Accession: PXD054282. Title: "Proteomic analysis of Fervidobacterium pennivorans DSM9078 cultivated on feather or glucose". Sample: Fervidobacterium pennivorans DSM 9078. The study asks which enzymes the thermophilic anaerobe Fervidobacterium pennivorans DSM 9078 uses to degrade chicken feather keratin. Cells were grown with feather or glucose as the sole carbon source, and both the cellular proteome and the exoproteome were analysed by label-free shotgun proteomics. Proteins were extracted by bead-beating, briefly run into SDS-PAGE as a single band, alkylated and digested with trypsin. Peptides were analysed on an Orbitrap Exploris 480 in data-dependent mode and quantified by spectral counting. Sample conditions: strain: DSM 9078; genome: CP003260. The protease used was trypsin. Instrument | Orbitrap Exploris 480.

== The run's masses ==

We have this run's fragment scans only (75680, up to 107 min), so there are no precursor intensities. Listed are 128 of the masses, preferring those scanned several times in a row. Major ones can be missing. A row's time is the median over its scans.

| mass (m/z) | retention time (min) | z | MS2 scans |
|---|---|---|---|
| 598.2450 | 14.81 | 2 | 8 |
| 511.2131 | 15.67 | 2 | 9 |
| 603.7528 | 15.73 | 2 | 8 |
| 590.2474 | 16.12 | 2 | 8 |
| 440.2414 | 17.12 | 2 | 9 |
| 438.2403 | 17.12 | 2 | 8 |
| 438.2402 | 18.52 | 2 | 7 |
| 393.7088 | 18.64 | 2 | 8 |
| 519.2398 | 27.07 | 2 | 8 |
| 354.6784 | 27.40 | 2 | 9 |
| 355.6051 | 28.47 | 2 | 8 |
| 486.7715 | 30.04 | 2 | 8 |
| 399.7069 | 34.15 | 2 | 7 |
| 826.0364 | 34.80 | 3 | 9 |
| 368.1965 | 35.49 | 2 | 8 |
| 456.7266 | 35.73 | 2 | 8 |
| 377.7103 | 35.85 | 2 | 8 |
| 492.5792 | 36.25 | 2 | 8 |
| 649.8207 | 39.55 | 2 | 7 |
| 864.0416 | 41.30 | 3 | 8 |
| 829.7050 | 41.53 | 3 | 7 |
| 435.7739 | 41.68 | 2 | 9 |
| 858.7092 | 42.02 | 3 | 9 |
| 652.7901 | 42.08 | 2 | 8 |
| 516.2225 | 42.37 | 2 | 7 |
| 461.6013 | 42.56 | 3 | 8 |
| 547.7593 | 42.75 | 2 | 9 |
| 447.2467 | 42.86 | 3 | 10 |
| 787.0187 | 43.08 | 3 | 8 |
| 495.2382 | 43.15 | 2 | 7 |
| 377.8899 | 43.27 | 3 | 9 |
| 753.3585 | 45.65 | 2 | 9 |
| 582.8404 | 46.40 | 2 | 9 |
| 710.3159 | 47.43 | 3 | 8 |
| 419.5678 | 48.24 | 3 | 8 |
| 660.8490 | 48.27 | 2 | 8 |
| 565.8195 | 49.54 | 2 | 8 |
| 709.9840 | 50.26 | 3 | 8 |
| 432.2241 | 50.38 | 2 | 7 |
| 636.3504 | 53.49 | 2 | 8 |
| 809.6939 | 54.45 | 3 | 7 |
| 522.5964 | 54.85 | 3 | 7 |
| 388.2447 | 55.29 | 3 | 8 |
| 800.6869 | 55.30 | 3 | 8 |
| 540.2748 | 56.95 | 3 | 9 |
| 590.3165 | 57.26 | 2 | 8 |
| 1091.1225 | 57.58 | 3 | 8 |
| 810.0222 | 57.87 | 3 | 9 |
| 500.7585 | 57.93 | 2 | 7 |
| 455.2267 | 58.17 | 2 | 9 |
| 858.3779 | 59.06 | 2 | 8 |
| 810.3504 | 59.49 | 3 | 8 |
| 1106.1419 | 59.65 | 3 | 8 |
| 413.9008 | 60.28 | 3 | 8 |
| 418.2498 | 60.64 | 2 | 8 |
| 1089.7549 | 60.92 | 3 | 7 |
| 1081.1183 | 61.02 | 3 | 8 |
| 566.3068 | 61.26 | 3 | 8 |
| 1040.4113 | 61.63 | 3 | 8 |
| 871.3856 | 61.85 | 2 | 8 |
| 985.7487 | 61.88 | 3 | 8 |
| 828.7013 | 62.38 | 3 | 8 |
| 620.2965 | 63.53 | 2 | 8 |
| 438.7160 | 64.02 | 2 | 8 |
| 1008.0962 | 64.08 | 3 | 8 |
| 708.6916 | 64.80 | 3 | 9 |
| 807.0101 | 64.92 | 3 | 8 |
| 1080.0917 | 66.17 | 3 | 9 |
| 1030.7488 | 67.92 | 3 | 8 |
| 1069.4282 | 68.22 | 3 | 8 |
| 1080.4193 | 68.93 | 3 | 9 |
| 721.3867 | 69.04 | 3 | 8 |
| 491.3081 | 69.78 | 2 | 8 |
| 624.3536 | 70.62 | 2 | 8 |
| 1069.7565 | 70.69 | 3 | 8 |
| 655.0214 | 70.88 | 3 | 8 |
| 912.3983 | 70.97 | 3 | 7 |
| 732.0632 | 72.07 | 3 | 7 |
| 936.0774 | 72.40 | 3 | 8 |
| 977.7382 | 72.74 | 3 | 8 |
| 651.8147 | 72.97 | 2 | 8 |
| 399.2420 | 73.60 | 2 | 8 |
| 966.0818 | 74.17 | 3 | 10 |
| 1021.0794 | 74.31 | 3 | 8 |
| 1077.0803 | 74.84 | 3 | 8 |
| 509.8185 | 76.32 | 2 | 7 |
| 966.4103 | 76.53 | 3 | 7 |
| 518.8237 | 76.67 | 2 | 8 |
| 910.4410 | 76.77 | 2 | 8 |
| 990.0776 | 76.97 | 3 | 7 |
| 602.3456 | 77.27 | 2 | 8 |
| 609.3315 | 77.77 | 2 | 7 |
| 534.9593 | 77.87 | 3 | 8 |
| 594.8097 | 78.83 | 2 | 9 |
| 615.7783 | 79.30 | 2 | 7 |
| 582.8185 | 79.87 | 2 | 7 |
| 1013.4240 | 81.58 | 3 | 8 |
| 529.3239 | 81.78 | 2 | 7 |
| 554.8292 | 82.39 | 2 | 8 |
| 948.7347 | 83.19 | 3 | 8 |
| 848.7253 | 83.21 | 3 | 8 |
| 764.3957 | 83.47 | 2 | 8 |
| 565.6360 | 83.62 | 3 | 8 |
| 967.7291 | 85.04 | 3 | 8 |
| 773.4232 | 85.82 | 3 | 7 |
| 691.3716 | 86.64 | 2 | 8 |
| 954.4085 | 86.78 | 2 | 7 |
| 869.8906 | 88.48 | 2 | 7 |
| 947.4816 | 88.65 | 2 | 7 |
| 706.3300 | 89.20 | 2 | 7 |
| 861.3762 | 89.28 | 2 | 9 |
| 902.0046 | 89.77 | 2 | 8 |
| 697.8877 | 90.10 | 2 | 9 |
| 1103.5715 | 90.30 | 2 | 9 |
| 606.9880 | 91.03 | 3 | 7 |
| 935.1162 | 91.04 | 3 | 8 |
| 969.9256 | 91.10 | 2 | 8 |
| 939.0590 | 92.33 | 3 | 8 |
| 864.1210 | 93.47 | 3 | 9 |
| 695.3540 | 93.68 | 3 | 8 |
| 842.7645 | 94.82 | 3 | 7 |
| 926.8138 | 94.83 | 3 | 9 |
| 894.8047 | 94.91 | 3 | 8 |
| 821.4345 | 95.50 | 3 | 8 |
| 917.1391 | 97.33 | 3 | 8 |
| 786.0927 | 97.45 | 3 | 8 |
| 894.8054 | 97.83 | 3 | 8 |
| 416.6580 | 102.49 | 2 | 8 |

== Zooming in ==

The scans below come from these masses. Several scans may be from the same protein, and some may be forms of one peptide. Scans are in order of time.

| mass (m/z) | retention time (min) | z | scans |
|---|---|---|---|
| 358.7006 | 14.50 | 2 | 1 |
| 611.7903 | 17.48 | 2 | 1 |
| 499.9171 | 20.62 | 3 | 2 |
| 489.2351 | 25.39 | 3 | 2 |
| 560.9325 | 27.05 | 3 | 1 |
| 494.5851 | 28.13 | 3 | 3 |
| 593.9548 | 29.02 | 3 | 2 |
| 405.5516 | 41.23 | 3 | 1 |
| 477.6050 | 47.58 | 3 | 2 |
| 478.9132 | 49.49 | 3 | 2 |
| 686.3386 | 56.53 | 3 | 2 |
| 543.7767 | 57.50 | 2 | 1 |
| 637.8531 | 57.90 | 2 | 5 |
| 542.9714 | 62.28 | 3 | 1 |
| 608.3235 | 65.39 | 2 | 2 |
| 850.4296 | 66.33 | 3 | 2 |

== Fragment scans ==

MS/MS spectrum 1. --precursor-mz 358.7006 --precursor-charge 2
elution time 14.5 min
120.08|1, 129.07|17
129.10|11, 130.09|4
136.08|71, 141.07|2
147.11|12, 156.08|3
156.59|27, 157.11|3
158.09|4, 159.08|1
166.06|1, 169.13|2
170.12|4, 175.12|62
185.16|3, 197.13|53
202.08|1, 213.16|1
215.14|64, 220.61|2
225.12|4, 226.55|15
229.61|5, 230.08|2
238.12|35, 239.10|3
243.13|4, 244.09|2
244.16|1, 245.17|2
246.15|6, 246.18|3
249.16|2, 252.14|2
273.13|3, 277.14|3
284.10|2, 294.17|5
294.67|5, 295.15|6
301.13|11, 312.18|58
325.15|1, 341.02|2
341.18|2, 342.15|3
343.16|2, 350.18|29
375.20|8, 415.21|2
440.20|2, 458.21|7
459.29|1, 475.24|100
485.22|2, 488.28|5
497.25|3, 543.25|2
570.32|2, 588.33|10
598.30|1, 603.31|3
Sequence: GAENVVK (85%); else anything else (15%)
Assignments:
120.08|1 (?), 129.07|17 (b2)
129.10|11 (y1-H2O), 130.09|4 (y1-NH3)
136.08|71 (?), 141.07|2 (?)
147.11|12 (y1), 156.08|3 (?)
156.59|27 (?), 157.11|3 (?)
158.09|4 (?), 159.08|1 (?)
166.06|1 (?), 169.13|2 (?)
170.12|4 (?), 175.12|62 (?)
185.16|3 (?), 197.13|53 (?)
202.08|1 (?), 213.16|1 (?)
215.14|64 (?), 220.61|2 (?)
225.12|4 (?), 226.55|15 (?)
229.61|5 (?), 230.08|2 (?)
238.12|35 (?), 239.10|3 (?)
243.13|4 (?), 244.09|2 (?)
244.16|1 (?), 245.17|2 (?)
246.15|6 (?), 246.18|3 (y2)
249.16|2 (?), 252.14|2 (?)
273.13|3 (?), 277.14|3 (?)
284.10|2 (?), 294.17|5 (?)
294.67|5 (?), 295.15|6 (?)
301.13|11 (?), 312.18|58 (?)
325.15|1 (?), 341.02|2 (?)
341.18|2 (?), 342.15|3 (?)
343.16|2 (?), 350.18|29 (?)
375.20|8 (?), 415.21|2 (?)
440.20|2 (?), 458.21|7 (?)
459.29|1 (y4), 475.24|100 (?)
485.22|2 (?), 488.28|5 (?)
497.25|3 (?), 543.25|2 (?)
570.32|2 (y5-H2O), 588.33|10 (?)
598.30|1 (?), 603.31|3 (?)

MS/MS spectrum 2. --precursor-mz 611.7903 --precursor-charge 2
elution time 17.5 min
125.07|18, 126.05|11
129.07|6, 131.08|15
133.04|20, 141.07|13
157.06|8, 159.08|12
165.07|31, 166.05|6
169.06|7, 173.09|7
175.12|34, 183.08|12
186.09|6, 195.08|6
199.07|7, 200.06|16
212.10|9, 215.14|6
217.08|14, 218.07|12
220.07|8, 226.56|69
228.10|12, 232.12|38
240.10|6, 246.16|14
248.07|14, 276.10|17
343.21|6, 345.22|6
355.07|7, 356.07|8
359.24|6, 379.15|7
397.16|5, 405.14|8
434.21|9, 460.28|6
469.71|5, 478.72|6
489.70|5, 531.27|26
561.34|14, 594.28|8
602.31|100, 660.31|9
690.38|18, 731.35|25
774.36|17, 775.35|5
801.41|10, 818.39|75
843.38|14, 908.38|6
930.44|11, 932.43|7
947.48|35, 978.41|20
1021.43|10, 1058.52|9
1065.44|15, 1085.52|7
Sequence: M(ox)QEQETTIAR (99%)
Assignments:
125.07|18 (?), 126.05|11 (?)
129.07|6 (?), 131.08|15 (?)
133.04|20 (?), 141.07|13 (?)
157.06|8 (?), 159.08|12 (?)
165.07|31 (?), 166.05|6 (?)
169.06|7 (?), 173.09|7 (?)
175.12|34 (y1), 183.08|12 (?)
186.09|6 (?), 195.08|6 (?)
199.07|7 (?), 200.06|16 (?)
212.10|9 (b2-CH4SO), 215.14|6 (?)
217.08|14 (?), 218.07|12 (?)
220.07|8 (?), 226.56|69 (?)
228.10|12 (?), 232.12|38 (?)
240.10|6 (?), 246.16|14 (y2)
248.07|14 (?), 276.10|17 (b2)
343.21|6 (?), 345.22|6 (?)
355.07|7 (?), 356.07|8 (?)
359.24|6 (y3), 379.15|7 (?)
397.16|5 (?), 405.14|8 (b3)
434.21|9 (?), 460.28|6 (y4)
469.71|5 (?), 478.72|6 (?)
489.70|5 (?), 531.27|26 (?)
561.34|14 (y5), 594.28|8 (?)
602.31|100 (?), 660.31|9 (?)
690.38|18 (y6), 731.35|25 (?)
774.36|17 (?), 775.35|5 (?)
801.41|10 (y7-NH3), 818.39|75 (?)
843.38|14 (?), 908.38|6 (?)
930.44|11 (?), 932.43|7 (?)
947.48|35 (y8), 978.41|20 (?)
1021.43|10 (?), 1058.52|9 (?)
1065.44|15 (?), 1085.52|7 (?)

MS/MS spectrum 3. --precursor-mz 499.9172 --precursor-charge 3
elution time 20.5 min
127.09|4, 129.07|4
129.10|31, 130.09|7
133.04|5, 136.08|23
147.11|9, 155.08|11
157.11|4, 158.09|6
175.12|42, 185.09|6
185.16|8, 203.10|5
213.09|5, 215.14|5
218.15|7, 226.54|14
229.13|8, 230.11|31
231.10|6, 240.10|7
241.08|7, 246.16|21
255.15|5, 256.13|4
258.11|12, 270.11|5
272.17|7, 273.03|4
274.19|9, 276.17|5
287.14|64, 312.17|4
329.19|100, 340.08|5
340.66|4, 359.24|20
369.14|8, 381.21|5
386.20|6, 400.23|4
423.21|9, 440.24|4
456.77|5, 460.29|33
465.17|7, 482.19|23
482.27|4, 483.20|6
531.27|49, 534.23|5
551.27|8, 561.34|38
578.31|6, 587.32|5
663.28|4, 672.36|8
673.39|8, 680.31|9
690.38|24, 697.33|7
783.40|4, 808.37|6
Relative to scan 2, this peptide measures about 275.16 Da heavier. Shared peaks include scan 2's y1, y2, y3, y4, y5 and y6. Shifted by that mass: scan 2's b2 to 551.27 (b4 here), b3 to 680.31 (b5 here).
Sequence: KFM(ox)QEQETTIAR (99%)
Assignments:
127.09|4 (?), 129.07|4 (?)
129.10|31 (?), 130.09|7 (?)
133.04|5 (?), 136.08|23 (?)
147.11|9 (?), 155.08|11 (?)
157.11|4 (y1-H2O), 158.09|6 (y1-NH3)
175.12|42 (y1), 185.09|6 (?)
185.16|8 (?), 203.10|5 (b3-H2O 2+)
213.09|5 (?), 215.14|5 (?)
218.15|7 (?), 226.54|14 (?)
229.13|8 (y2-NH3), 230.11|31 (?)
231.10|6 (?), 240.10|7 (?)
241.08|7 (?), 246.16|21 (y2)
255.15|5 (?), 256.13|4 (?)
258.11|12 (?), 270.11|5 (?)
272.17|7 (y5-H2O 2+), 273.03|4 (?)
274.19|9 (?), 276.17|5 (b2)
287.14|64 (?), 312.17|4 (?)
329.19|100 (?), 340.08|5 (?)
340.66|4 (b5 2+), 359.24|20 (y3)
369.14|8 (?), 381.21|5 (?)
386.20|6 (?), 400.23|4 (?)
423.21|9 (b3), 440.24|4 (?)
456.77|5 (?), 460.29|33 (y4)
465.17|7 (?), 482.19|23 (?)
482.27|4 (?), 483.20|6 (?)
531.27|49 (?), 534.23|5 (b4-NH3)
551.27|8 (b4), 561.34|38 (y5)
578.31|6 (?), 587.32|5 (?)
663.28|4 (b5-NH3), 672.36|8 (y6-H2O)
673.39|8 (?), 680.31|9 (b5)
690.38|24 (y6), 697.33|7 (?)
783.40|4 (?), 808.37|6 (b6)

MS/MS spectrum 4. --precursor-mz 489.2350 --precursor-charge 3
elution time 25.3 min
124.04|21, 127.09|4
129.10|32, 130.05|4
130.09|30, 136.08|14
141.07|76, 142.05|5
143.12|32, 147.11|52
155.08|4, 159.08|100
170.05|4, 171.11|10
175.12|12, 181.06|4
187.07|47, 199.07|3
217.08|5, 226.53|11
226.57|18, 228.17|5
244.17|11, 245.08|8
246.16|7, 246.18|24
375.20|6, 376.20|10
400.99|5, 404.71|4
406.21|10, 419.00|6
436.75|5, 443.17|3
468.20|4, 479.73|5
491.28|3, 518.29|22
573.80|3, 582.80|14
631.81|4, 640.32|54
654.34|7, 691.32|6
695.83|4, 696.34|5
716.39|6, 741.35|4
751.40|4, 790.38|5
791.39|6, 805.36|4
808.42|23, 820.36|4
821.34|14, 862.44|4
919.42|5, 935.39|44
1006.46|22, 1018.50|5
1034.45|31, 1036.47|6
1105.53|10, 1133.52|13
Sequence: GEDEYRGAENVVK (99%)
Assignments:
124.04|21 (?), 127.09|4 (?)
129.10|32 (y1-H2O), 130.05|4 (?)
130.09|30 (y1-NH3), 136.08|14 (Y immonium)
141.07|76 (?), 142.05|5 (?)
143.12|32 (?), 147.11|52 (y1)
155.08|4 (?), 159.08|100 (a2)
170.05|4 (?), 171.11|10 (?)
175.12|12 (?), 181.06|4 (?)
187.07|47 (b2), 199.07|3 (?)
217.08|5 (internal-ED-CO), 226.53|11 (?)
226.57|18 (?), 228.17|5 (y2-H2O)
244.17|11 (?), 245.08|8 (internal-ED)
246.16|7 (?), 246.18|24 (y2)
375.20|6 (?), 376.20|10 (?)
400.99|5 (?), 404.71|4 (?)
406.21|10 (?), 419.00|6 (?)
436.75|5 (y8 2+), 443.17|3 (?)
468.20|4 (?), 479.73|5 (?)
491.28|3 (?), 518.29|22 (y9 2+)
573.80|3 (y10-H2O 2+), 582.80|14 (y10 2+)
631.81|4 (y11-NH3 2+), 640.32|54 (y11 2+)
654.34|7 (?), 691.32|6 (?)
695.83|4 (y12-H2O 2+), 696.34|5 (?)
716.39|6 (y7), 741.35|4 (?)
751.40|4 (?), 790.38|5 (?)
791.39|6 (?), 805.36|4 (?)
808.42|23 (?), 820.36|4 (?)
821.34|14 (?), 862.44|4 (?)
919.42|5 (?), 935.39|44 (?)
1006.46|22 (?), 1018.50|5 (?)
1034.45|31 (?), 1036.47|6 (?)
1105.53|10 (?), 1133.52|13 (?)

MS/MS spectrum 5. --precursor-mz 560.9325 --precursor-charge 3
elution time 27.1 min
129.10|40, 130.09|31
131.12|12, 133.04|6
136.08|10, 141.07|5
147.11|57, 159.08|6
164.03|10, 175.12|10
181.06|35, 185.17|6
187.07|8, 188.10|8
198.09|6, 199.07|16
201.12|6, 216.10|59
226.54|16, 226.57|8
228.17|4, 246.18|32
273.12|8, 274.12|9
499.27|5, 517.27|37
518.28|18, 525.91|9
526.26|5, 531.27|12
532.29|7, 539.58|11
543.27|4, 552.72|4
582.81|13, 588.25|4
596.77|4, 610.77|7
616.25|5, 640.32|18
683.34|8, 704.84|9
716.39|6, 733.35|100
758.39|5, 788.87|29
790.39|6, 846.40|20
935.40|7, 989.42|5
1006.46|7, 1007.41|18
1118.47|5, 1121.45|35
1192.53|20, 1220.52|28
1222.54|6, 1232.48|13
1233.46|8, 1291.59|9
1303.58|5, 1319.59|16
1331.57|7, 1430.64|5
Against scan 4, this peptide measures about 215.09 Da heavier. The peaks in common include that scan's y1, y2, y7, y9 2+, y10 2+ and y11 2+.
Sequence: SQGEDEYRGAENVVK (99%)
Assignments:
129.10|40 (y1-H2O), 130.09|31 (y1-NH3)
131.12|12 (?), 133.04|6 (?)
136.08|10 (Y immonium), 141.07|5 (?)
147.11|57 (y1), 159.08|6 (internal-GE-CO)
164.03|10 (?), 175.12|10 (?)
181.06|35 (?), 185.17|6 (?)
187.07|8 (internal-GE), 188.10|8 (a2)
198.09|6 (b2-H2O), 199.07|16 (b2-NH3)
201.12|6 (?), 216.10|59 (b2)
226.54|16 (?), 226.57|8 (?)
228.17|4 (y2-H2O), 246.18|32 (y2)
273.12|8 (b3), 274.12|9 (?)
499.27|5 (?), 517.27|37 (?)
518.28|18 (y9 2+), 525.91|9 (?)
526.26|5 (?), 531.27|12 (?)
532.29|7 (?), 539.58|11 (?)
543.27|4 (?), 552.72|4 (?)
582.81|13 (y10 2+), 588.25|4 (?)
596.77|4 (?), 610.77|7 (?)
616.25|5 (?), 640.32|18 (y11 2+)
683.34|8 (?), 704.84|9 (y12 2+)
716.39|6 (y7), 733.35|100 (y13 2+)
758.39|5 (?), 788.87|29 (y14-NH3 2+)
790.39|6 (?), 846.40|20 (?)
935.40|7 (?), 989.42|5 (?)
1006.46|7 (?), 1007.41|18 (?)
1118.47|5 (?), 1121.45|35 (?)
1192.53|20 (?), 1220.52|28 (?)
1222.54|6 (?), 1232.48|13 (?)
1233.46|8 (?), 1291.59|9 (?)
1303.58|5 (?), 1319.59|16 (?)
1331.57|7 (?), 1430.64|5 (?)

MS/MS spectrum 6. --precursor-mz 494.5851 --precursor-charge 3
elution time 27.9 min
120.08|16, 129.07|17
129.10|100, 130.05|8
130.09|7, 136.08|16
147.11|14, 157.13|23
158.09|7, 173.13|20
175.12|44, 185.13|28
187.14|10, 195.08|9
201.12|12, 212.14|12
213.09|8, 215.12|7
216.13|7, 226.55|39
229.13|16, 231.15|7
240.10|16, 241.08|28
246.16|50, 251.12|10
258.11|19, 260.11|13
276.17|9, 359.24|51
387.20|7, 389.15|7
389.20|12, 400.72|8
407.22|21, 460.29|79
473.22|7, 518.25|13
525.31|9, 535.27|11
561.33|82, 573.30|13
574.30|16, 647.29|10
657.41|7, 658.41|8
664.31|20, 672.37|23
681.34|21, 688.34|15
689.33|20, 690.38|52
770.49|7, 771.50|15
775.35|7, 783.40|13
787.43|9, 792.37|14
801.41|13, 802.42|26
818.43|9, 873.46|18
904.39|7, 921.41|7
Against scan 3, the neutral mass is about 16.00 Da lighter. Recurring here: that scan's b2, y1, y2, y3, y4, y5 and y6. Shifted by that mass: scan 3's b3 to 407.22, b4 to 535.27, b5 to 664.31, b6 to 792.37.
Sequence: KFMQEQETTIAR (99%)
Assignments:
120.08|16 (F immonium), 129.07|17 (?)
129.10|100 (?), 130.05|8 (?)
130.09|7 (?), 136.08|16 (?)
147.11|14 (?), 157.13|23 (internal-IA-CO)
158.09|7 (y1-NH3), 173.13|20 (?)
175.12|44 (y1), 185.13|28 (internal-IA)
187.14|10 (?), 195.08|9 (?)
201.12|12 (?), 212.14|12 (?)
213.09|8 (?), 215.12|7 (?)
216.13|7 (?), 226.55|39 (?)
229.13|16 (y2-NH3), 231.15|7 (?)
240.10|16 (internal-QE-H2O), 241.08|28 (?)
246.16|50 (y2), 251.12|10 (?)
258.11|19 (internal-QE), 260.11|13 (internal-MQ)
276.17|9 (b2), 359.24|51 (y3)
387.20|7 (?), 389.15|7 (internal-MQE)
389.20|12 (b3-H2O), 400.72|8 (y7-H2O 2+)
407.22|21 (b3), 460.29|79 (y4)
473.22|7 (?), 518.25|13 (b4-NH3)
525.31|9 (?), 535.27|11 (b4)
561.33|82 (y5), 573.30|13 (?)
574.30|16 (?), 647.29|10 (b5-NH3)
657.41|7 (?), 658.41|8 (?)
664.31|20 (b5), 672.37|23 (y6-H2O)
681.34|21 (?), 688.34|15 (?)
689.33|20 (?), 690.38|52 (y6)
770.49|7 (?), 771.50|15 (?)
775.35|7 (b6-NH3), 783.40|13 (?)
787.43|9 (?), 792.37|14 (b6)
801.41|13 (y7-NH3), 802.42|26 (?)
818.43|9 (y7), 873.46|18 (?)
904.39|7 (b7-NH3), 921.41|7 (b7)

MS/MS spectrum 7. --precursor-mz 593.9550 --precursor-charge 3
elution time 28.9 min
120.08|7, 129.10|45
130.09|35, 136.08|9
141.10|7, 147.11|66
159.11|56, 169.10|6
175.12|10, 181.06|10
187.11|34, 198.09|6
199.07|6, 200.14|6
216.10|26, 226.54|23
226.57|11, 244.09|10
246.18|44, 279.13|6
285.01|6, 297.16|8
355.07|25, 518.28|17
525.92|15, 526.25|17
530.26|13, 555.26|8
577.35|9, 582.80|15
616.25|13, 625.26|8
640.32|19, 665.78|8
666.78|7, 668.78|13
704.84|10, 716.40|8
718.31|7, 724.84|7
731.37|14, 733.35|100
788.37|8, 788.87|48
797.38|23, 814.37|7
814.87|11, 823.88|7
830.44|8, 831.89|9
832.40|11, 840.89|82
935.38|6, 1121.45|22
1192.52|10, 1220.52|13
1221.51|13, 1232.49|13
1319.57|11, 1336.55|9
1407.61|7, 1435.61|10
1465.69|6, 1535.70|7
Against scan 5, the neutral mass is about 99.07 Da heavier. The peaks in common include that scan's y1, y2, y7, y9 2+, y10 2+, y11 2+, y12 2+ and y13 2+.
Sequence: VSQGEDEYRGAENVVK (99%)
Assignments:
120.08|7 (?), 129.10|45 (y1-H2O)
130.09|35 (y1-NH3), 136.08|9 (Y immonium)
141.10|7 (?), 147.11|66 (y1)
159.11|56 (a2), 169.10|6 (b2-H2O)
175.12|10 (?), 181.06|10 (?)
187.11|34 (b2), 198.09|6 (internal-SQ-H2O)
199.07|6 (?), 200.14|6 (?)
216.10|26 (internal-SQ), 226.54|23 (?)
226.57|11 (?), 244.09|10 (internal-EN)
246.18|44 (y2), 279.13|6 (?)
285.01|6 (?), 297.16|8 (b3-H2O)
355.07|25 (?), 518.28|17 (y9 2+)
525.92|15 (?), 526.25|17 (?)
530.26|13 (?), 555.26|8 (?)
577.35|9 (?), 582.80|15 (y10 2+)
616.25|13 (b6), 625.26|8 (?)
640.32|19 (y11 2+), 665.78|8 (?)
666.78|7 (?), 668.78|13 (?)
704.84|10 (y12 2+), 716.40|8 (y7)
718.31|7 (b13 2+), 724.84|7 (y13-NH3 2+)
731.37|14 (?), 733.35|100 (y13 2+)
788.37|8 (y14-H2O 2+), 788.87|48 (y14-NH3 2+)
797.38|23 (y14 2+), 814.37|7 (?)
814.87|11 (?), 823.88|7 (?)
830.44|8 (?), 831.89|9 (y15-H2O 2+)
832.40|11 (y15-H2O 2+ M+1), 840.89|82 (y15 2+)
935.38|6 (?), 1121.45|22 (?)
1192.52|10 (b11), 1220.52|13 (?)
1221.51|13 (?), 1232.49|13 (?)
1319.57|11 (?), 1336.55|9 (?)
1407.61|7 (a13), 1435.61|10 (b13)
1465.69|6 (y13), 1535.70|7 (?)

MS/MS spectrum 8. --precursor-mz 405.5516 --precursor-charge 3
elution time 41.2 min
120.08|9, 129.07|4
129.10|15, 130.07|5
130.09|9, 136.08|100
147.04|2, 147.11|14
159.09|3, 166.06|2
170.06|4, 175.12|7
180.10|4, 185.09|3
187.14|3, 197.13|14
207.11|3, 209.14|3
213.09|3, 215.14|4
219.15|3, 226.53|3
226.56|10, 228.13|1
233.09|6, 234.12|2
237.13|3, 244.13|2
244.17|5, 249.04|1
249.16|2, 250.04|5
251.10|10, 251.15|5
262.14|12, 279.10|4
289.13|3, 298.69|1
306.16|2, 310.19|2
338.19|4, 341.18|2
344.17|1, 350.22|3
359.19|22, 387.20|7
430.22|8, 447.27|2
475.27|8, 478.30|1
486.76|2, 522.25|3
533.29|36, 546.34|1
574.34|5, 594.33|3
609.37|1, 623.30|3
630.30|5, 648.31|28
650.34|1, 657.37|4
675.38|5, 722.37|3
Sequence: EIIHVTYPDK (99%)
Assignments:
120.08|9 (?), 129.07|4 (?)
129.10|15 (y1-H2O), 130.07|5 (?)
130.09|9 (y1-NH3), 136.08|100 (Y immonium)
147.04|2 (?), 147.11|14 (y1)
159.09|3 (?), 166.06|2 (?)
170.06|4 (?), 175.12|7 (?)
180.10|4 (y3 2+), 185.09|3 (internal-PD-CO)
187.14|3 (?), 197.13|14 (?)
207.11|3 (?), 209.14|3 (internal-HV-CO)
213.09|3 (internal-PD), 215.14|4 (a2)
219.15|3 (?), 226.53|3 (?)
226.56|10 (?), 228.13|1 (?)
233.09|6 (?), 234.12|2 (?)
237.13|3 (internal-HV), 244.13|2 (?)
244.17|5 (?), 249.04|1 (?)
249.16|2 (?), 250.04|5 (?)
251.10|10 (?), 251.15|5 (internal-IH)
262.14|12 (y2), 279.10|4 (?)
289.13|3 (?), 298.69|1 (?)
306.16|2 (?), 310.19|2 (?)
338.19|4 (?), 341.18|2 (y3-H2O)
344.17|1 (?), 350.22|3 (internal-IHV)
359.19|22 (y3), 387.20|7 (?)
430.22|8 (y7 2+), 447.27|2 (?)
475.27|8 (b4-H2O), 478.30|1 (?)
486.76|2 (y8 2+), 522.25|3 (y4)
533.29|36 (?), 546.34|1 (?)
574.34|5 (b5-H2O), 594.33|3 (?)
609.37|1 (?), 623.30|3 (y5)
630.30|5 (?), 648.31|28 (?)
650.34|1 (?), 657.37|4 (?)
675.38|5 (b6-H2O), 722.37|3 (y6)

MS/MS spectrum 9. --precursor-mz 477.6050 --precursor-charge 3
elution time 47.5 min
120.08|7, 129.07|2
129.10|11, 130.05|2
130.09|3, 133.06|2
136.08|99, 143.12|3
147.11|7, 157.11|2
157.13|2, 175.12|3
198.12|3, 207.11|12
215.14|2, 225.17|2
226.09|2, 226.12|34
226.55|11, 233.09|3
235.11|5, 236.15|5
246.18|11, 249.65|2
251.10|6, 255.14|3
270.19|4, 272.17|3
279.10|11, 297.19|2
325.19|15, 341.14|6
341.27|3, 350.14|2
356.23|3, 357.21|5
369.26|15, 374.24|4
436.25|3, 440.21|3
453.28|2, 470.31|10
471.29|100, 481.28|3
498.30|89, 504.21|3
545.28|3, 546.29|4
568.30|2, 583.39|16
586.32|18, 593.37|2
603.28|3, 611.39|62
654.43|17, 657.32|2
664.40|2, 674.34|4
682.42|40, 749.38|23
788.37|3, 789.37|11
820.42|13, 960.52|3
Sequence: RIVELAYDPQVK (99%)
Assignments:
120.08|7 (?), 129.07|2 (?)
129.10|11 (y1-H2O), 130.05|2 (?)
130.09|3 (y1-NH3), 133.06|2 (?)
136.08|99 (Y immonium), 143.12|3 (?)
147.11|7 (y1), 157.11|2 (?)
157.13|2 (?), 175.12|3 (?)
198.12|3 (internal-PQ-CO), 207.11|12 (internal-AY-CO)
215.14|2 (?), 225.17|2 (?)
226.09|2 (?), 226.12|34 (internal-PQ)
226.55|11 (?), 233.09|3 (?)
235.11|5 (internal-AY), 236.15|5 (y4 2+)
246.18|11 (y2), 249.65|2 (b4 2+)
251.10|6 (internal-YD-CO), 255.14|3 (?)
270.19|4 (b2), 272.17|3 (?)
279.10|11 (internal-YD), 297.19|2 (b5-H2O 2+)
325.19|15 (internal-PQV), 341.14|6 (internal-DPQ)
341.27|3 (a3), 350.14|2 (internal-AYD)
356.23|3 (y3-H2O), 357.21|5 (y3-NH3)
369.26|15 (b3), 374.24|4 (y3)
436.25|3 (?), 440.21|3 (internal-DPQV)
453.28|2 (y4-H2O), 470.31|10 (a4)
471.29|100 (y4), 481.28|3 (b4-NH3)
498.30|89 (b4), 504.21|3 (internal-YDPQ)
545.28|3 (?), 546.29|4 (?)
568.30|2 (y5-H2O), 583.39|16 (a5)
586.32|18 (y5), 593.37|2 (b5-H2O)
603.28|3 (?), 611.39|62 (b5)
654.43|17 (a6), 657.32|2 (?)
664.40|2 (?), 674.34|4 (?)
682.42|40 (b6), 749.38|23 (y6)
788.37|3 (?), 789.37|11 (?)
820.42|13 (y7), 960.52|3 (b8)

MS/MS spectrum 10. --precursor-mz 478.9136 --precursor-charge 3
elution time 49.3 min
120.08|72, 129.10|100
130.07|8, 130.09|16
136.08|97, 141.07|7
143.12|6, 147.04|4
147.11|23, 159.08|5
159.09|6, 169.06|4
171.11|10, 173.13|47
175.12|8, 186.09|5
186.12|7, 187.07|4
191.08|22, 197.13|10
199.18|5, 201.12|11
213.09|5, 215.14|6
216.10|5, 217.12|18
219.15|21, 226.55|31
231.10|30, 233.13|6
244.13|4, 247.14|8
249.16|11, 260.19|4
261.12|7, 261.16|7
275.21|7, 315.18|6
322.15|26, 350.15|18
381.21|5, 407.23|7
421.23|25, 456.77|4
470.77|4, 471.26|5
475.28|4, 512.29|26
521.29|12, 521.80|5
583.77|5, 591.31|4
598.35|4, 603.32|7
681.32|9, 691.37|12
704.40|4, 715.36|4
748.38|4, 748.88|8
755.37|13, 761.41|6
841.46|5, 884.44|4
Sequence: YGKEIIHVTYPD (99%)
Assignments:
120.08|72 (?), 129.10|100 (?)
130.07|8 (?), 130.09|16 (?)
136.08|97 (Y immonium), 141.07|7 (?)
143.12|6 (?), 147.04|4 (?)
147.11|23 (?), 159.08|5 (?)
159.09|6 (?), 169.06|4 (?)
171.11|10 (?), 173.13|47 (?)
175.12|8 (?), 186.09|5 (?)
186.12|7 (?), 187.07|4 (?)
191.08|22 (?), 197.13|10 (?)
199.18|5 (?), 201.12|11 (?)
213.09|5 (y2-H2O), 215.14|6 (?)
216.10|5 (?), 217.12|18 (?)
219.15|21 (?), 226.55|31 (?)
231.10|30 (y2), 233.13|6 (?)
244.13|4 (?), 247.14|8 (?)
249.16|11 (?), 260.19|4 (?)
261.12|7 (?), 261.16|7 (?)
275.21|7 (?), 315.18|6 (?)
322.15|26 (?), 350.15|18 (?)
381.21|5 (?), 407.23|7 (?)
421.23|25 (b7 2+), 456.77|4 (?)
470.77|4 (b8 2+), 471.26|5 (?)
475.28|4 (?), 512.29|26 (b9-H2O 2+)
521.29|12 (b9 2+), 521.80|5 (?)
583.77|5 (?), 591.31|4 (b5)
598.35|4 (?), 603.32|7 (?)
681.32|9 (?), 691.37|12 (?)
704.40|4 (b6), 715.36|4 (?)
748.38|4 (?), 748.88|8 (?)
755.37|13 (?), 761.41|6 (?)
841.46|5 (b7), 884.44|4 (?)

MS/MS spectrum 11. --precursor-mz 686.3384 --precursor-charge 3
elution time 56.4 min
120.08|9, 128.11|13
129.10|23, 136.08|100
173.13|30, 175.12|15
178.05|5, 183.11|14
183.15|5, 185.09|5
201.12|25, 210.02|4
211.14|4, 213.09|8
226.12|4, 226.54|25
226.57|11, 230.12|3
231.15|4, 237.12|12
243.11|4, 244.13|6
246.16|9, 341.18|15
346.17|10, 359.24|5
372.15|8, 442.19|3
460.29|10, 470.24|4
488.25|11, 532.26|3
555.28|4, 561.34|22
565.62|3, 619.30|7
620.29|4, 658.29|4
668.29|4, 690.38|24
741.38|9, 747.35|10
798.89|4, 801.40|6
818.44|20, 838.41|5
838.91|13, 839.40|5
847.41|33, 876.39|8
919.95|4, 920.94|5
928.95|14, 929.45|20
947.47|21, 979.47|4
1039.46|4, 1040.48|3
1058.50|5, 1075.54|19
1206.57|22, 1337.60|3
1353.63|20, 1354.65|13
Compared with scan 6, the neutral mass is about 575.26 Da heavier. The peaks in common include that scan's y1, y2, y3, y4, y5, y6 and y7.
Sequence: VTYPDKFMQEQETTIAR (99%)
Assignments:
120.08|9 (F immonium), 128.11|13 (?)
129.10|23 (?), 136.08|100 (Y immonium)
173.13|30 (a2), 175.12|15 (y1)
178.05|5 (?), 183.11|14 (b2-H2O)
183.15|5 (?), 185.09|5 (internal-PD-CO)
201.12|25 (b2), 210.02|4 (?)
211.14|4 (?), 213.09|8 (internal-PD)
226.12|4 (?), 226.54|25 (?)
226.57|11 (?), 230.12|3 (?)
231.15|4 (?), 237.12|12 (?)
243.11|4 (?), 244.13|6 (internal-DK)
246.16|9 (y2), 341.18|15 (internal-PDK)
346.17|10 (b3-H2O), 359.24|5 (y3)
372.15|8 (?), 442.19|3 (?)
460.29|10 (y4), 470.24|4 (?)
488.25|11 (internal-PDKF), 532.26|3 (?)
555.28|4 (?), 561.34|22 (y5)
565.62|3 (?), 619.30|7 (?)
620.29|4 (b10 2+), 658.29|4 (?)
668.29|4 (?), 690.38|24 (y6)
741.38|9 (y12 2+), 747.35|10 (?)
798.89|4 (y13 2+), 801.40|6 (y7-NH3)
818.44|20 (y7), 838.41|5 (y14-H2O 2+)
838.91|13 (y14-NH3 2+), 839.40|5 (?)
847.41|33 (y14 2+), 876.39|8 (?)
919.95|4 (y15-H2O 2+), 920.94|5 (?)
928.95|14 (y15 2+), 929.45|20 (y15 2+ M+1)
947.47|21 (y8), 979.47|4 (y16 2+)
1039.46|4 (?), 1040.48|3 (?)
1058.50|5 (y9-NH3), 1075.54|19 (y9)
1206.57|22 (y10), 1337.60|3 (?)
1353.63|20 (y11), 1354.65|13 (?)

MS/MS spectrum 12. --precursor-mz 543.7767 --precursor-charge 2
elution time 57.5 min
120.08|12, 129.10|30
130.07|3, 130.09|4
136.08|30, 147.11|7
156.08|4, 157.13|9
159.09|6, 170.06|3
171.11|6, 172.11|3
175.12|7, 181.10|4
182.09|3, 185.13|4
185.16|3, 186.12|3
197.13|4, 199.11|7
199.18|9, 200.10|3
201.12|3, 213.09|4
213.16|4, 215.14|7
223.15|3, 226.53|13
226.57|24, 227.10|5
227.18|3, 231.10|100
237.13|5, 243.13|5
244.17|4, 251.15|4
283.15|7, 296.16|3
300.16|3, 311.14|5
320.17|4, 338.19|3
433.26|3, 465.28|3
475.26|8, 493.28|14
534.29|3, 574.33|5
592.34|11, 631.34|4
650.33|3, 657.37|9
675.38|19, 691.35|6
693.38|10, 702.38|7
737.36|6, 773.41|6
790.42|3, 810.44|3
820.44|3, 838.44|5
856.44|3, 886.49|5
Relative to scan 10, the neutral mass is about 348.18 Da lighter. The peaks in common include that scan's y2. Shifted by that mass: scan 10's b5 to 243.13 (b2 here), b7 to 493.28 (b4 here).
Sequence: EIIHVTYPD (98%)
Assignments:
120.08|12 (?), 129.10|30 (?)
130.07|3 (?), 130.09|4 (?)
136.08|30 (Y immonium), 147.11|7 (?)
156.08|4 (?), 157.13|9 (?)
159.09|6 (?), 170.06|3 (?)
171.11|6 (?), 172.11|3 (?)
175.12|7 (?), 181.10|4 (?)
182.09|3 (?), 185.13|4 (?)
185.16|3 (?), 186.12|3 (?)
197.13|4 (?), 199.11|7 (?)
199.18|9 (internal-II-CO), 200.10|3 (?)
201.12|3 (internal-VT), 213.09|4 (y2-H2O)
213.16|4 (?), 215.14|7 (a2)
223.15|3 (internal-IH-CO), 226.53|13 (?)
226.57|24 (?), 227.10|5 (?)
227.18|3 (internal-II), 231.10|100 (y2)
237.13|5 (internal-HV), 243.13|5 (b2)
244.17|4 (?), 251.15|4 (internal-IH)
283.15|7 (?), 296.16|3 (?)
300.16|3 (?), 311.14|5 (?)
320.17|4 (?), 338.19|3 (?)
433.26|3 (?), 465.28|3 (a4)
475.26|8 (b4-H2O), 493.28|14 (b4)
534.29|3 (?), 574.33|5 (b5-H2O)
592.34|11 (b5), 631.34|4 (?)
650.33|3 (?), 657.37|9 (?)
675.38|19 (b6-H2O), 691.35|6 (?)
693.38|10 (b6), 702.38|7 (?)
737.36|6 (?), 773.41|6 (?)
790.42|3 (?), 810.44|3 (?)
820.44|3 (?), 838.44|5 (b7-H2O)
856.44|3 (b7), 886.49|5 (?)

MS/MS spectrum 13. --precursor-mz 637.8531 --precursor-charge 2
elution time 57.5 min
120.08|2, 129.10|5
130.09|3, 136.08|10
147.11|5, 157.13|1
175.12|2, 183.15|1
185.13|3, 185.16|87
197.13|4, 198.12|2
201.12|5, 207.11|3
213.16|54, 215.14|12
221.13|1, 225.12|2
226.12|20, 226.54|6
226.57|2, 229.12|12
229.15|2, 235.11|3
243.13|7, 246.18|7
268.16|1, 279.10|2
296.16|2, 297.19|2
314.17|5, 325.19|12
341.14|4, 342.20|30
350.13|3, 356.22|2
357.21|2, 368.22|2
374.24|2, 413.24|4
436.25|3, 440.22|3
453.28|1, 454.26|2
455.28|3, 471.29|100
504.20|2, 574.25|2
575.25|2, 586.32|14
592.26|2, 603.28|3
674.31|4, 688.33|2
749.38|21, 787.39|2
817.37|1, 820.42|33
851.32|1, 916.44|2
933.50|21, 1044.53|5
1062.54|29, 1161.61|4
Relative to scan 9, the neutral mass is about 156.10 Da lighter. Recurring here: that scan's y1, y2, y3, y4, y5, y6 and y7. Shifted by that mass: scan 9's b3 to 213.16 (b2 here), b4 to 342.20 (b3 here), b5 to 455.28 (b4 here).
Sequence: IVELAYDPQVK (99%)
Assignments:
120.08|2 (?), 129.10|5 (y1-H2O)
130.09|3 (y1-NH3), 136.08|10 (Y immonium)
147.11|5 (y1), 157.13|1 (internal-LA-CO)
175.12|2 (?), 183.15|1 (?)
185.13|3 (internal-LA), 185.16|87 (a2)
197.13|4 (?), 198.12|2 (internal-PQ-CO)
201.12|5 (internal-VE-CO), 207.11|3 (internal-AY-CO)
213.16|54 (b2), 215.14|12 (internal-EL-CO)
221.13|1 (?), 225.12|2 (internal-EL-H2O)
226.12|20 (internal-PQ), 226.54|6 (?)
226.57|2 (?), 229.12|12 (internal-VE)
229.15|2 (y2-NH3), 235.11|3 (internal-AY)
243.13|7 (internal-EL), 246.18|7 (y2)
268.16|1 (?), 279.10|2 (internal-YD)
296.16|2 (internal-ELA-H2O), 297.19|2 (?)
314.17|5 (internal-ELA), 325.19|12 (internal-PQV)
341.14|4 (internal-DPQ), 342.20|30 (b3)
350.13|3 (internal-AYD), 356.22|2 (?)
357.21|2 (y3-NH3), 368.22|2 (?)
374.24|2 (y3), 413.24|4 (internal-VELA)
436.25|3 (?), 440.22|3 (internal-DPQV)
453.28|1 (y4-H2O), 454.26|2 (y4-NH3)
455.28|3 (b4), 471.29|100 (y4)
504.20|2 (?), 574.25|2 (?)
575.25|2 (?), 586.32|14 (y5)
592.26|2 (?), 603.28|3 (?)
674.31|4 (?), 688.33|2 (?)
749.38|21 (y6), 787.39|2 (?)
817.37|1 (?), 820.42|33 (y7)
851.32|1 (?), 916.44|2 (?)
933.50|21 (y8), 1044.53|5 (y9-H2O)
1062.54|29 (y9), 1161.61|4 (y10)

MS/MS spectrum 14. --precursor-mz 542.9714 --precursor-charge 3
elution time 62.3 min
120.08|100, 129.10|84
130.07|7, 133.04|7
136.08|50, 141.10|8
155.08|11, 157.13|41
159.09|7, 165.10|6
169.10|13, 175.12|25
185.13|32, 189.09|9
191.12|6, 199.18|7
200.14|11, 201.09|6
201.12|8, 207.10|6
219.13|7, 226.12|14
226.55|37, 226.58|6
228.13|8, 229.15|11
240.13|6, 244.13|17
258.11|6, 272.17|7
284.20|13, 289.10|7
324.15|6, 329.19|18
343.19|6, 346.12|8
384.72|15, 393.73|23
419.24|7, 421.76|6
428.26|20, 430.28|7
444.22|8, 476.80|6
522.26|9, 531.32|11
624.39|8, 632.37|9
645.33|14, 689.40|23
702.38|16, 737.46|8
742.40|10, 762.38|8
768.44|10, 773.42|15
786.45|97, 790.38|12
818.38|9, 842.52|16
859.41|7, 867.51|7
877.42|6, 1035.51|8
Sequence: AIVIC(cam)QGVPGTTAAIR (99%)
Assignments:
120.08|100 (?), 129.10|84 (?)
130.07|7 (?), 133.04|7 (C(cam) immonium)
136.08|50 (?), 141.10|8 (?)
155.08|11 (?), 157.13|41 (a2)
159.09|7 (?), 165.10|6 (?)
169.10|13 (?), 175.12|25 (y1)
185.13|32 (b2), 189.09|9 (?)
191.12|6 (?), 199.18|7 (?)
200.14|11 (?), 201.09|6 (?)
201.12|8 (?), 207.10|6 (?)
219.13|7 (?), 226.12|14 (internal-TAA-H2O)
226.55|37 (?), 226.58|6 (?)
228.13|8 (?), 229.15|11 (?)
240.13|6 (?), 244.13|17 (internal-TAA)
258.11|6 (?), 272.17|7 (?)
284.20|13 (b3), 289.10|7 (?)
324.15|6 (?), 329.19|18 (?)
343.19|6 (?), 346.12|8 (internal-C(cam)QG)
384.72|15 (y8-H2O 2+), 393.73|23 (y8 2+)
419.24|7 (?), 421.76|6 (?)
428.26|20 (?), 430.28|7 (y4)
444.22|8 (?), 476.80|6 (?)
522.26|9 (?), 531.32|11 (y5)
624.39|8 (?), 632.37|9 (y6)
645.33|14 (?), 689.40|23 (y7)
702.38|16 (?), 737.46|8 (?)
742.40|10 (b7), 762.38|8 (?)
768.44|10 (y8-H2O), 773.42|15 (?)
786.45|97 (y8), 790.38|12 (?)
818.38|9 (?), 842.52|16 (?)
859.41|7 (?), 867.51|7 (y9-H2O)
877.42|6 (?), 1035.51|8 (?)

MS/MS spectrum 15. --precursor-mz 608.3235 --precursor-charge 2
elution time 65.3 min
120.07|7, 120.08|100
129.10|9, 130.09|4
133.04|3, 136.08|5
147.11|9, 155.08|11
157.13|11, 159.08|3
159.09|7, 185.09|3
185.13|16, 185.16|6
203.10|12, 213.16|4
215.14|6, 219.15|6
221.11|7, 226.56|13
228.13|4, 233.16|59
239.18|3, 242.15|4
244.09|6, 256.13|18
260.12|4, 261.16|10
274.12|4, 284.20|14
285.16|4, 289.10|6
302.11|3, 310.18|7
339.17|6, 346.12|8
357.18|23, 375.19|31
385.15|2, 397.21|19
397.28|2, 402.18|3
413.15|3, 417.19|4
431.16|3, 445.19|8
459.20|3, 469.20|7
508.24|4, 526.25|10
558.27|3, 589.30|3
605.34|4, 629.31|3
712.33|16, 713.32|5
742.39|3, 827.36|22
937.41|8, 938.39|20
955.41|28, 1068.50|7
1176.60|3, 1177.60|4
Against scan 14, the neutral mass is about 411.26 Da lighter. The peaks in common include scan 14's b2, b3 and b7. Shifted by that mass: that scan's y5 to 120.07 (y1 here), y6 to 221.11 (y2 here), y8 to 375.19 (y4 here).
Sequence: AIVIC(cam)QGVPGTT (99%)
Assignments:
120.07|7 (y1), 120.08|100 (?)
129.10|9 (?), 130.09|4 (?)
133.04|3 (C(cam) immonium), 136.08|5 (?)
147.11|9 (?), 155.08|11 (?)
157.13|11 (a2), 159.08|3 (?)
159.09|7 (?), 185.09|3 (?)
185.13|16 (b2), 185.16|6 (?)
203.10|12 (y2-H2O), 213.16|4 (?)
215.14|6 (?), 219.15|6 (?)
221.11|7 (y2), 226.56|13 (?)
228.13|4 (?), 233.16|59 (?)
239.18|3 (?), 242.15|4 (?)
244.09|6 (?), 256.13|18 (?)
260.12|4 (y3-H2O), 261.16|10 (?)
274.12|4 (?), 284.20|14 (b3)
285.16|4 (?), 289.10|6 (?)
302.11|3 (?), 310.18|7 (?)
339.17|6 (?), 346.12|8 (?)
357.18|23 (y4-H2O), 375.19|31 (y4)
385.15|2 (?), 397.21|19 (?)
397.28|2 (b4), 402.18|3 (?)
413.15|3 (?), 417.19|4 (?)
431.16|3 (?), 445.19|8 (?)
459.20|3 (?), 469.20|7 (?)
508.24|4 (?), 526.25|10 (?)
558.27|3 (?), 589.30|3 (?)
605.34|4 (?), 629.31|3 (?)
712.33|16 (?), 713.32|5 (?)
742.39|3 (b7), 827.36|22 (?)
937.41|8 (?), 938.39|20 (?)
955.41|28 (?), 1068.50|7 (?)
1176.60|3 (?), 1177.60|4 (?)

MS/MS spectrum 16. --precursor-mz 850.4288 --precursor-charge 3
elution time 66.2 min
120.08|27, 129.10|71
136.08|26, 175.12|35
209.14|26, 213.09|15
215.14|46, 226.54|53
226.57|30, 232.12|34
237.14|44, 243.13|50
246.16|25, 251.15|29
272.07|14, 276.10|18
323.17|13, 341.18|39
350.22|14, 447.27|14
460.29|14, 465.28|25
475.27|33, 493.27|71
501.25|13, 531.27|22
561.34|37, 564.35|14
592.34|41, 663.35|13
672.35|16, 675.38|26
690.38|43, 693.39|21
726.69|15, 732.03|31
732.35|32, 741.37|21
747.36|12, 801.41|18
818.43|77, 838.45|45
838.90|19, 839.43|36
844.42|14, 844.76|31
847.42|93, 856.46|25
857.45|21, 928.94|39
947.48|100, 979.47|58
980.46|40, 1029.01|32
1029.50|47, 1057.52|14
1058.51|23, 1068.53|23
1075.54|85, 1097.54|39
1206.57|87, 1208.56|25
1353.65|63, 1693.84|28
Relative to scan 11, the neutral mass is about 492.27 Da heavier. Recurring here: scan 11's y8, y9, y10, y11, y12 2+, y14 2+, y15 2+ and y16 2+. Moved by the same mass: scan 11's b2 to 693.39 (b6 here).
Sequence: EIIHVTYPDKFMQEQETTIAR (99%)
Assignments:
120.08|27 (F immonium), 129.10|71 (?)
136.08|26 (Y immonium), 175.12|35 (y1)
209.14|26 (internal-HV-CO), 213.09|15 (internal-PD)
215.14|46 (a2), 226.54|53 (?)
226.57|30 (?), 232.12|34 (?)
237.14|44 (internal-HV), 243.13|50 (b2)
246.16|25 (y2), 251.15|29 (internal-IH)
272.07|14 (?), 276.10|18 (?)
323.17|13 (?), 341.18|39 (internal-PDK)
350.22|14 (internal-IHV), 447.27|14 (?)
460.29|14 (y4), 465.28|25 (a4)
475.27|33 (b4-H2O), 493.27|71 (b4)
501.25|13 (internal-HVTY), 531.27|22 (?)
561.34|37 (y5), 564.35|14 (a5)
592.34|41 (b5), 663.35|13 (b11-H2O 2+)
672.35|16 (b11 2+), 675.38|26 (b6-H2O)
690.38|43 (y6), 693.39|21 (b6)
726.69|15 (?), 732.03|31 (y18 3+)
732.35|32 (?), 741.37|21 (y12 2+)
747.36|12 (?), 801.41|18 (y7-NH3)
818.43|77 (y7), 838.45|45 (b7-H2O)
838.90|19 (y14-NH3 2+), 839.43|36 (?)
844.42|14 (parent-H2O 3+), 844.76|31 (?)
847.42|93 (y14 2+), 856.46|25 (b7)
857.45|21 (?), 928.94|39 (y15 2+)
947.48|100 (y8), 979.47|58 (y16 2+)
980.46|40 (?), 1029.01|32 (y17 2+)
1029.50|47 (?), 1057.52|14 (y9-H2O)
1058.51|23 (y9-NH3), 1068.53|23 (b9)
1075.54|85 (y9), 1097.54|39 (y18 2+)
1206.57|87 (y10), 1208.56|25 (?)
1353.65|63 (y11), 1693.84|28 (y14)

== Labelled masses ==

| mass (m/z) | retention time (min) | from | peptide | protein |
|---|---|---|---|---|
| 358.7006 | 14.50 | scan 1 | GAENVVK | DUF3798 domain-containing protein (H9UE05) |
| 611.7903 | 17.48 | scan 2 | M(ox)QEQETTIAR | DUF3798 domain-containing protein (H9UE05) |
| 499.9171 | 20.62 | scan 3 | KFM(ox)QEQETTIAR | DUF3798 domain-containing protein (H9UE05) |
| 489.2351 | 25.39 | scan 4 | GEDEYRGAENVVK | DUF3798 domain-containing protein (H9UE05) |
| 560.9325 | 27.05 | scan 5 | SQGEDEYRGAENVVK | DUF3798 domain-containing protein (H9UE05) |
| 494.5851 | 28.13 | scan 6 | KFMQEQETTIAR | DUF3798 domain-containing protein (H9UE05) |
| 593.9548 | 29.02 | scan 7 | VSQGEDEYRGAENVVK | DUF3798 domain-containing protein (H9UE05) |
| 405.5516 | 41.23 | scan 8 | EIIHVTYPDK | DUF3798 domain-containing protein (H9UE05) |
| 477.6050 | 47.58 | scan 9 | RIVELAYDPQVK | DUF3798 domain-containing protein (H9UE05) |
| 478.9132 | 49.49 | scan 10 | YGKEIIHVTYPD | DUF3798 domain-containing protein (H9UE05) |
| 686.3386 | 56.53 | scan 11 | VTYPDKFMQEQETTIAR | DUF3798 domain-containing protein (H9UE05) |
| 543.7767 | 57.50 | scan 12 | EIIHVTYPD | DUF3798 domain-containing protein (H9UE05) |
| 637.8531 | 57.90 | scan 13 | IVELAYDPQVK | DUF3798 domain-containing protein (H9UE05) |
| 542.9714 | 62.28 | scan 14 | AIVIC(cam)QGVPGTTAAIR | DUF3798 domain-containing protein (H9UE05) |
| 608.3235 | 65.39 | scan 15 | AIVIC(cam)QGVPGTT | DUF3798 domain-containing protein (H9UE05) |
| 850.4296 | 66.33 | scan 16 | EIIHVTYPDKFMQEQETTIAR | DUF3798 domain-containing protein (H9UE05) |

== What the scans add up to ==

- Scans 1, 2, 3, 4, 5, 6, 7, 8, 9, 10, 11, 12, 13, 14, 15 and 16: 15 peptides of DUF3798 domain-containing protein (Ferpe_1690, H9UE05). These scans cover residues 32-47 and 49-99 of its 371 residues.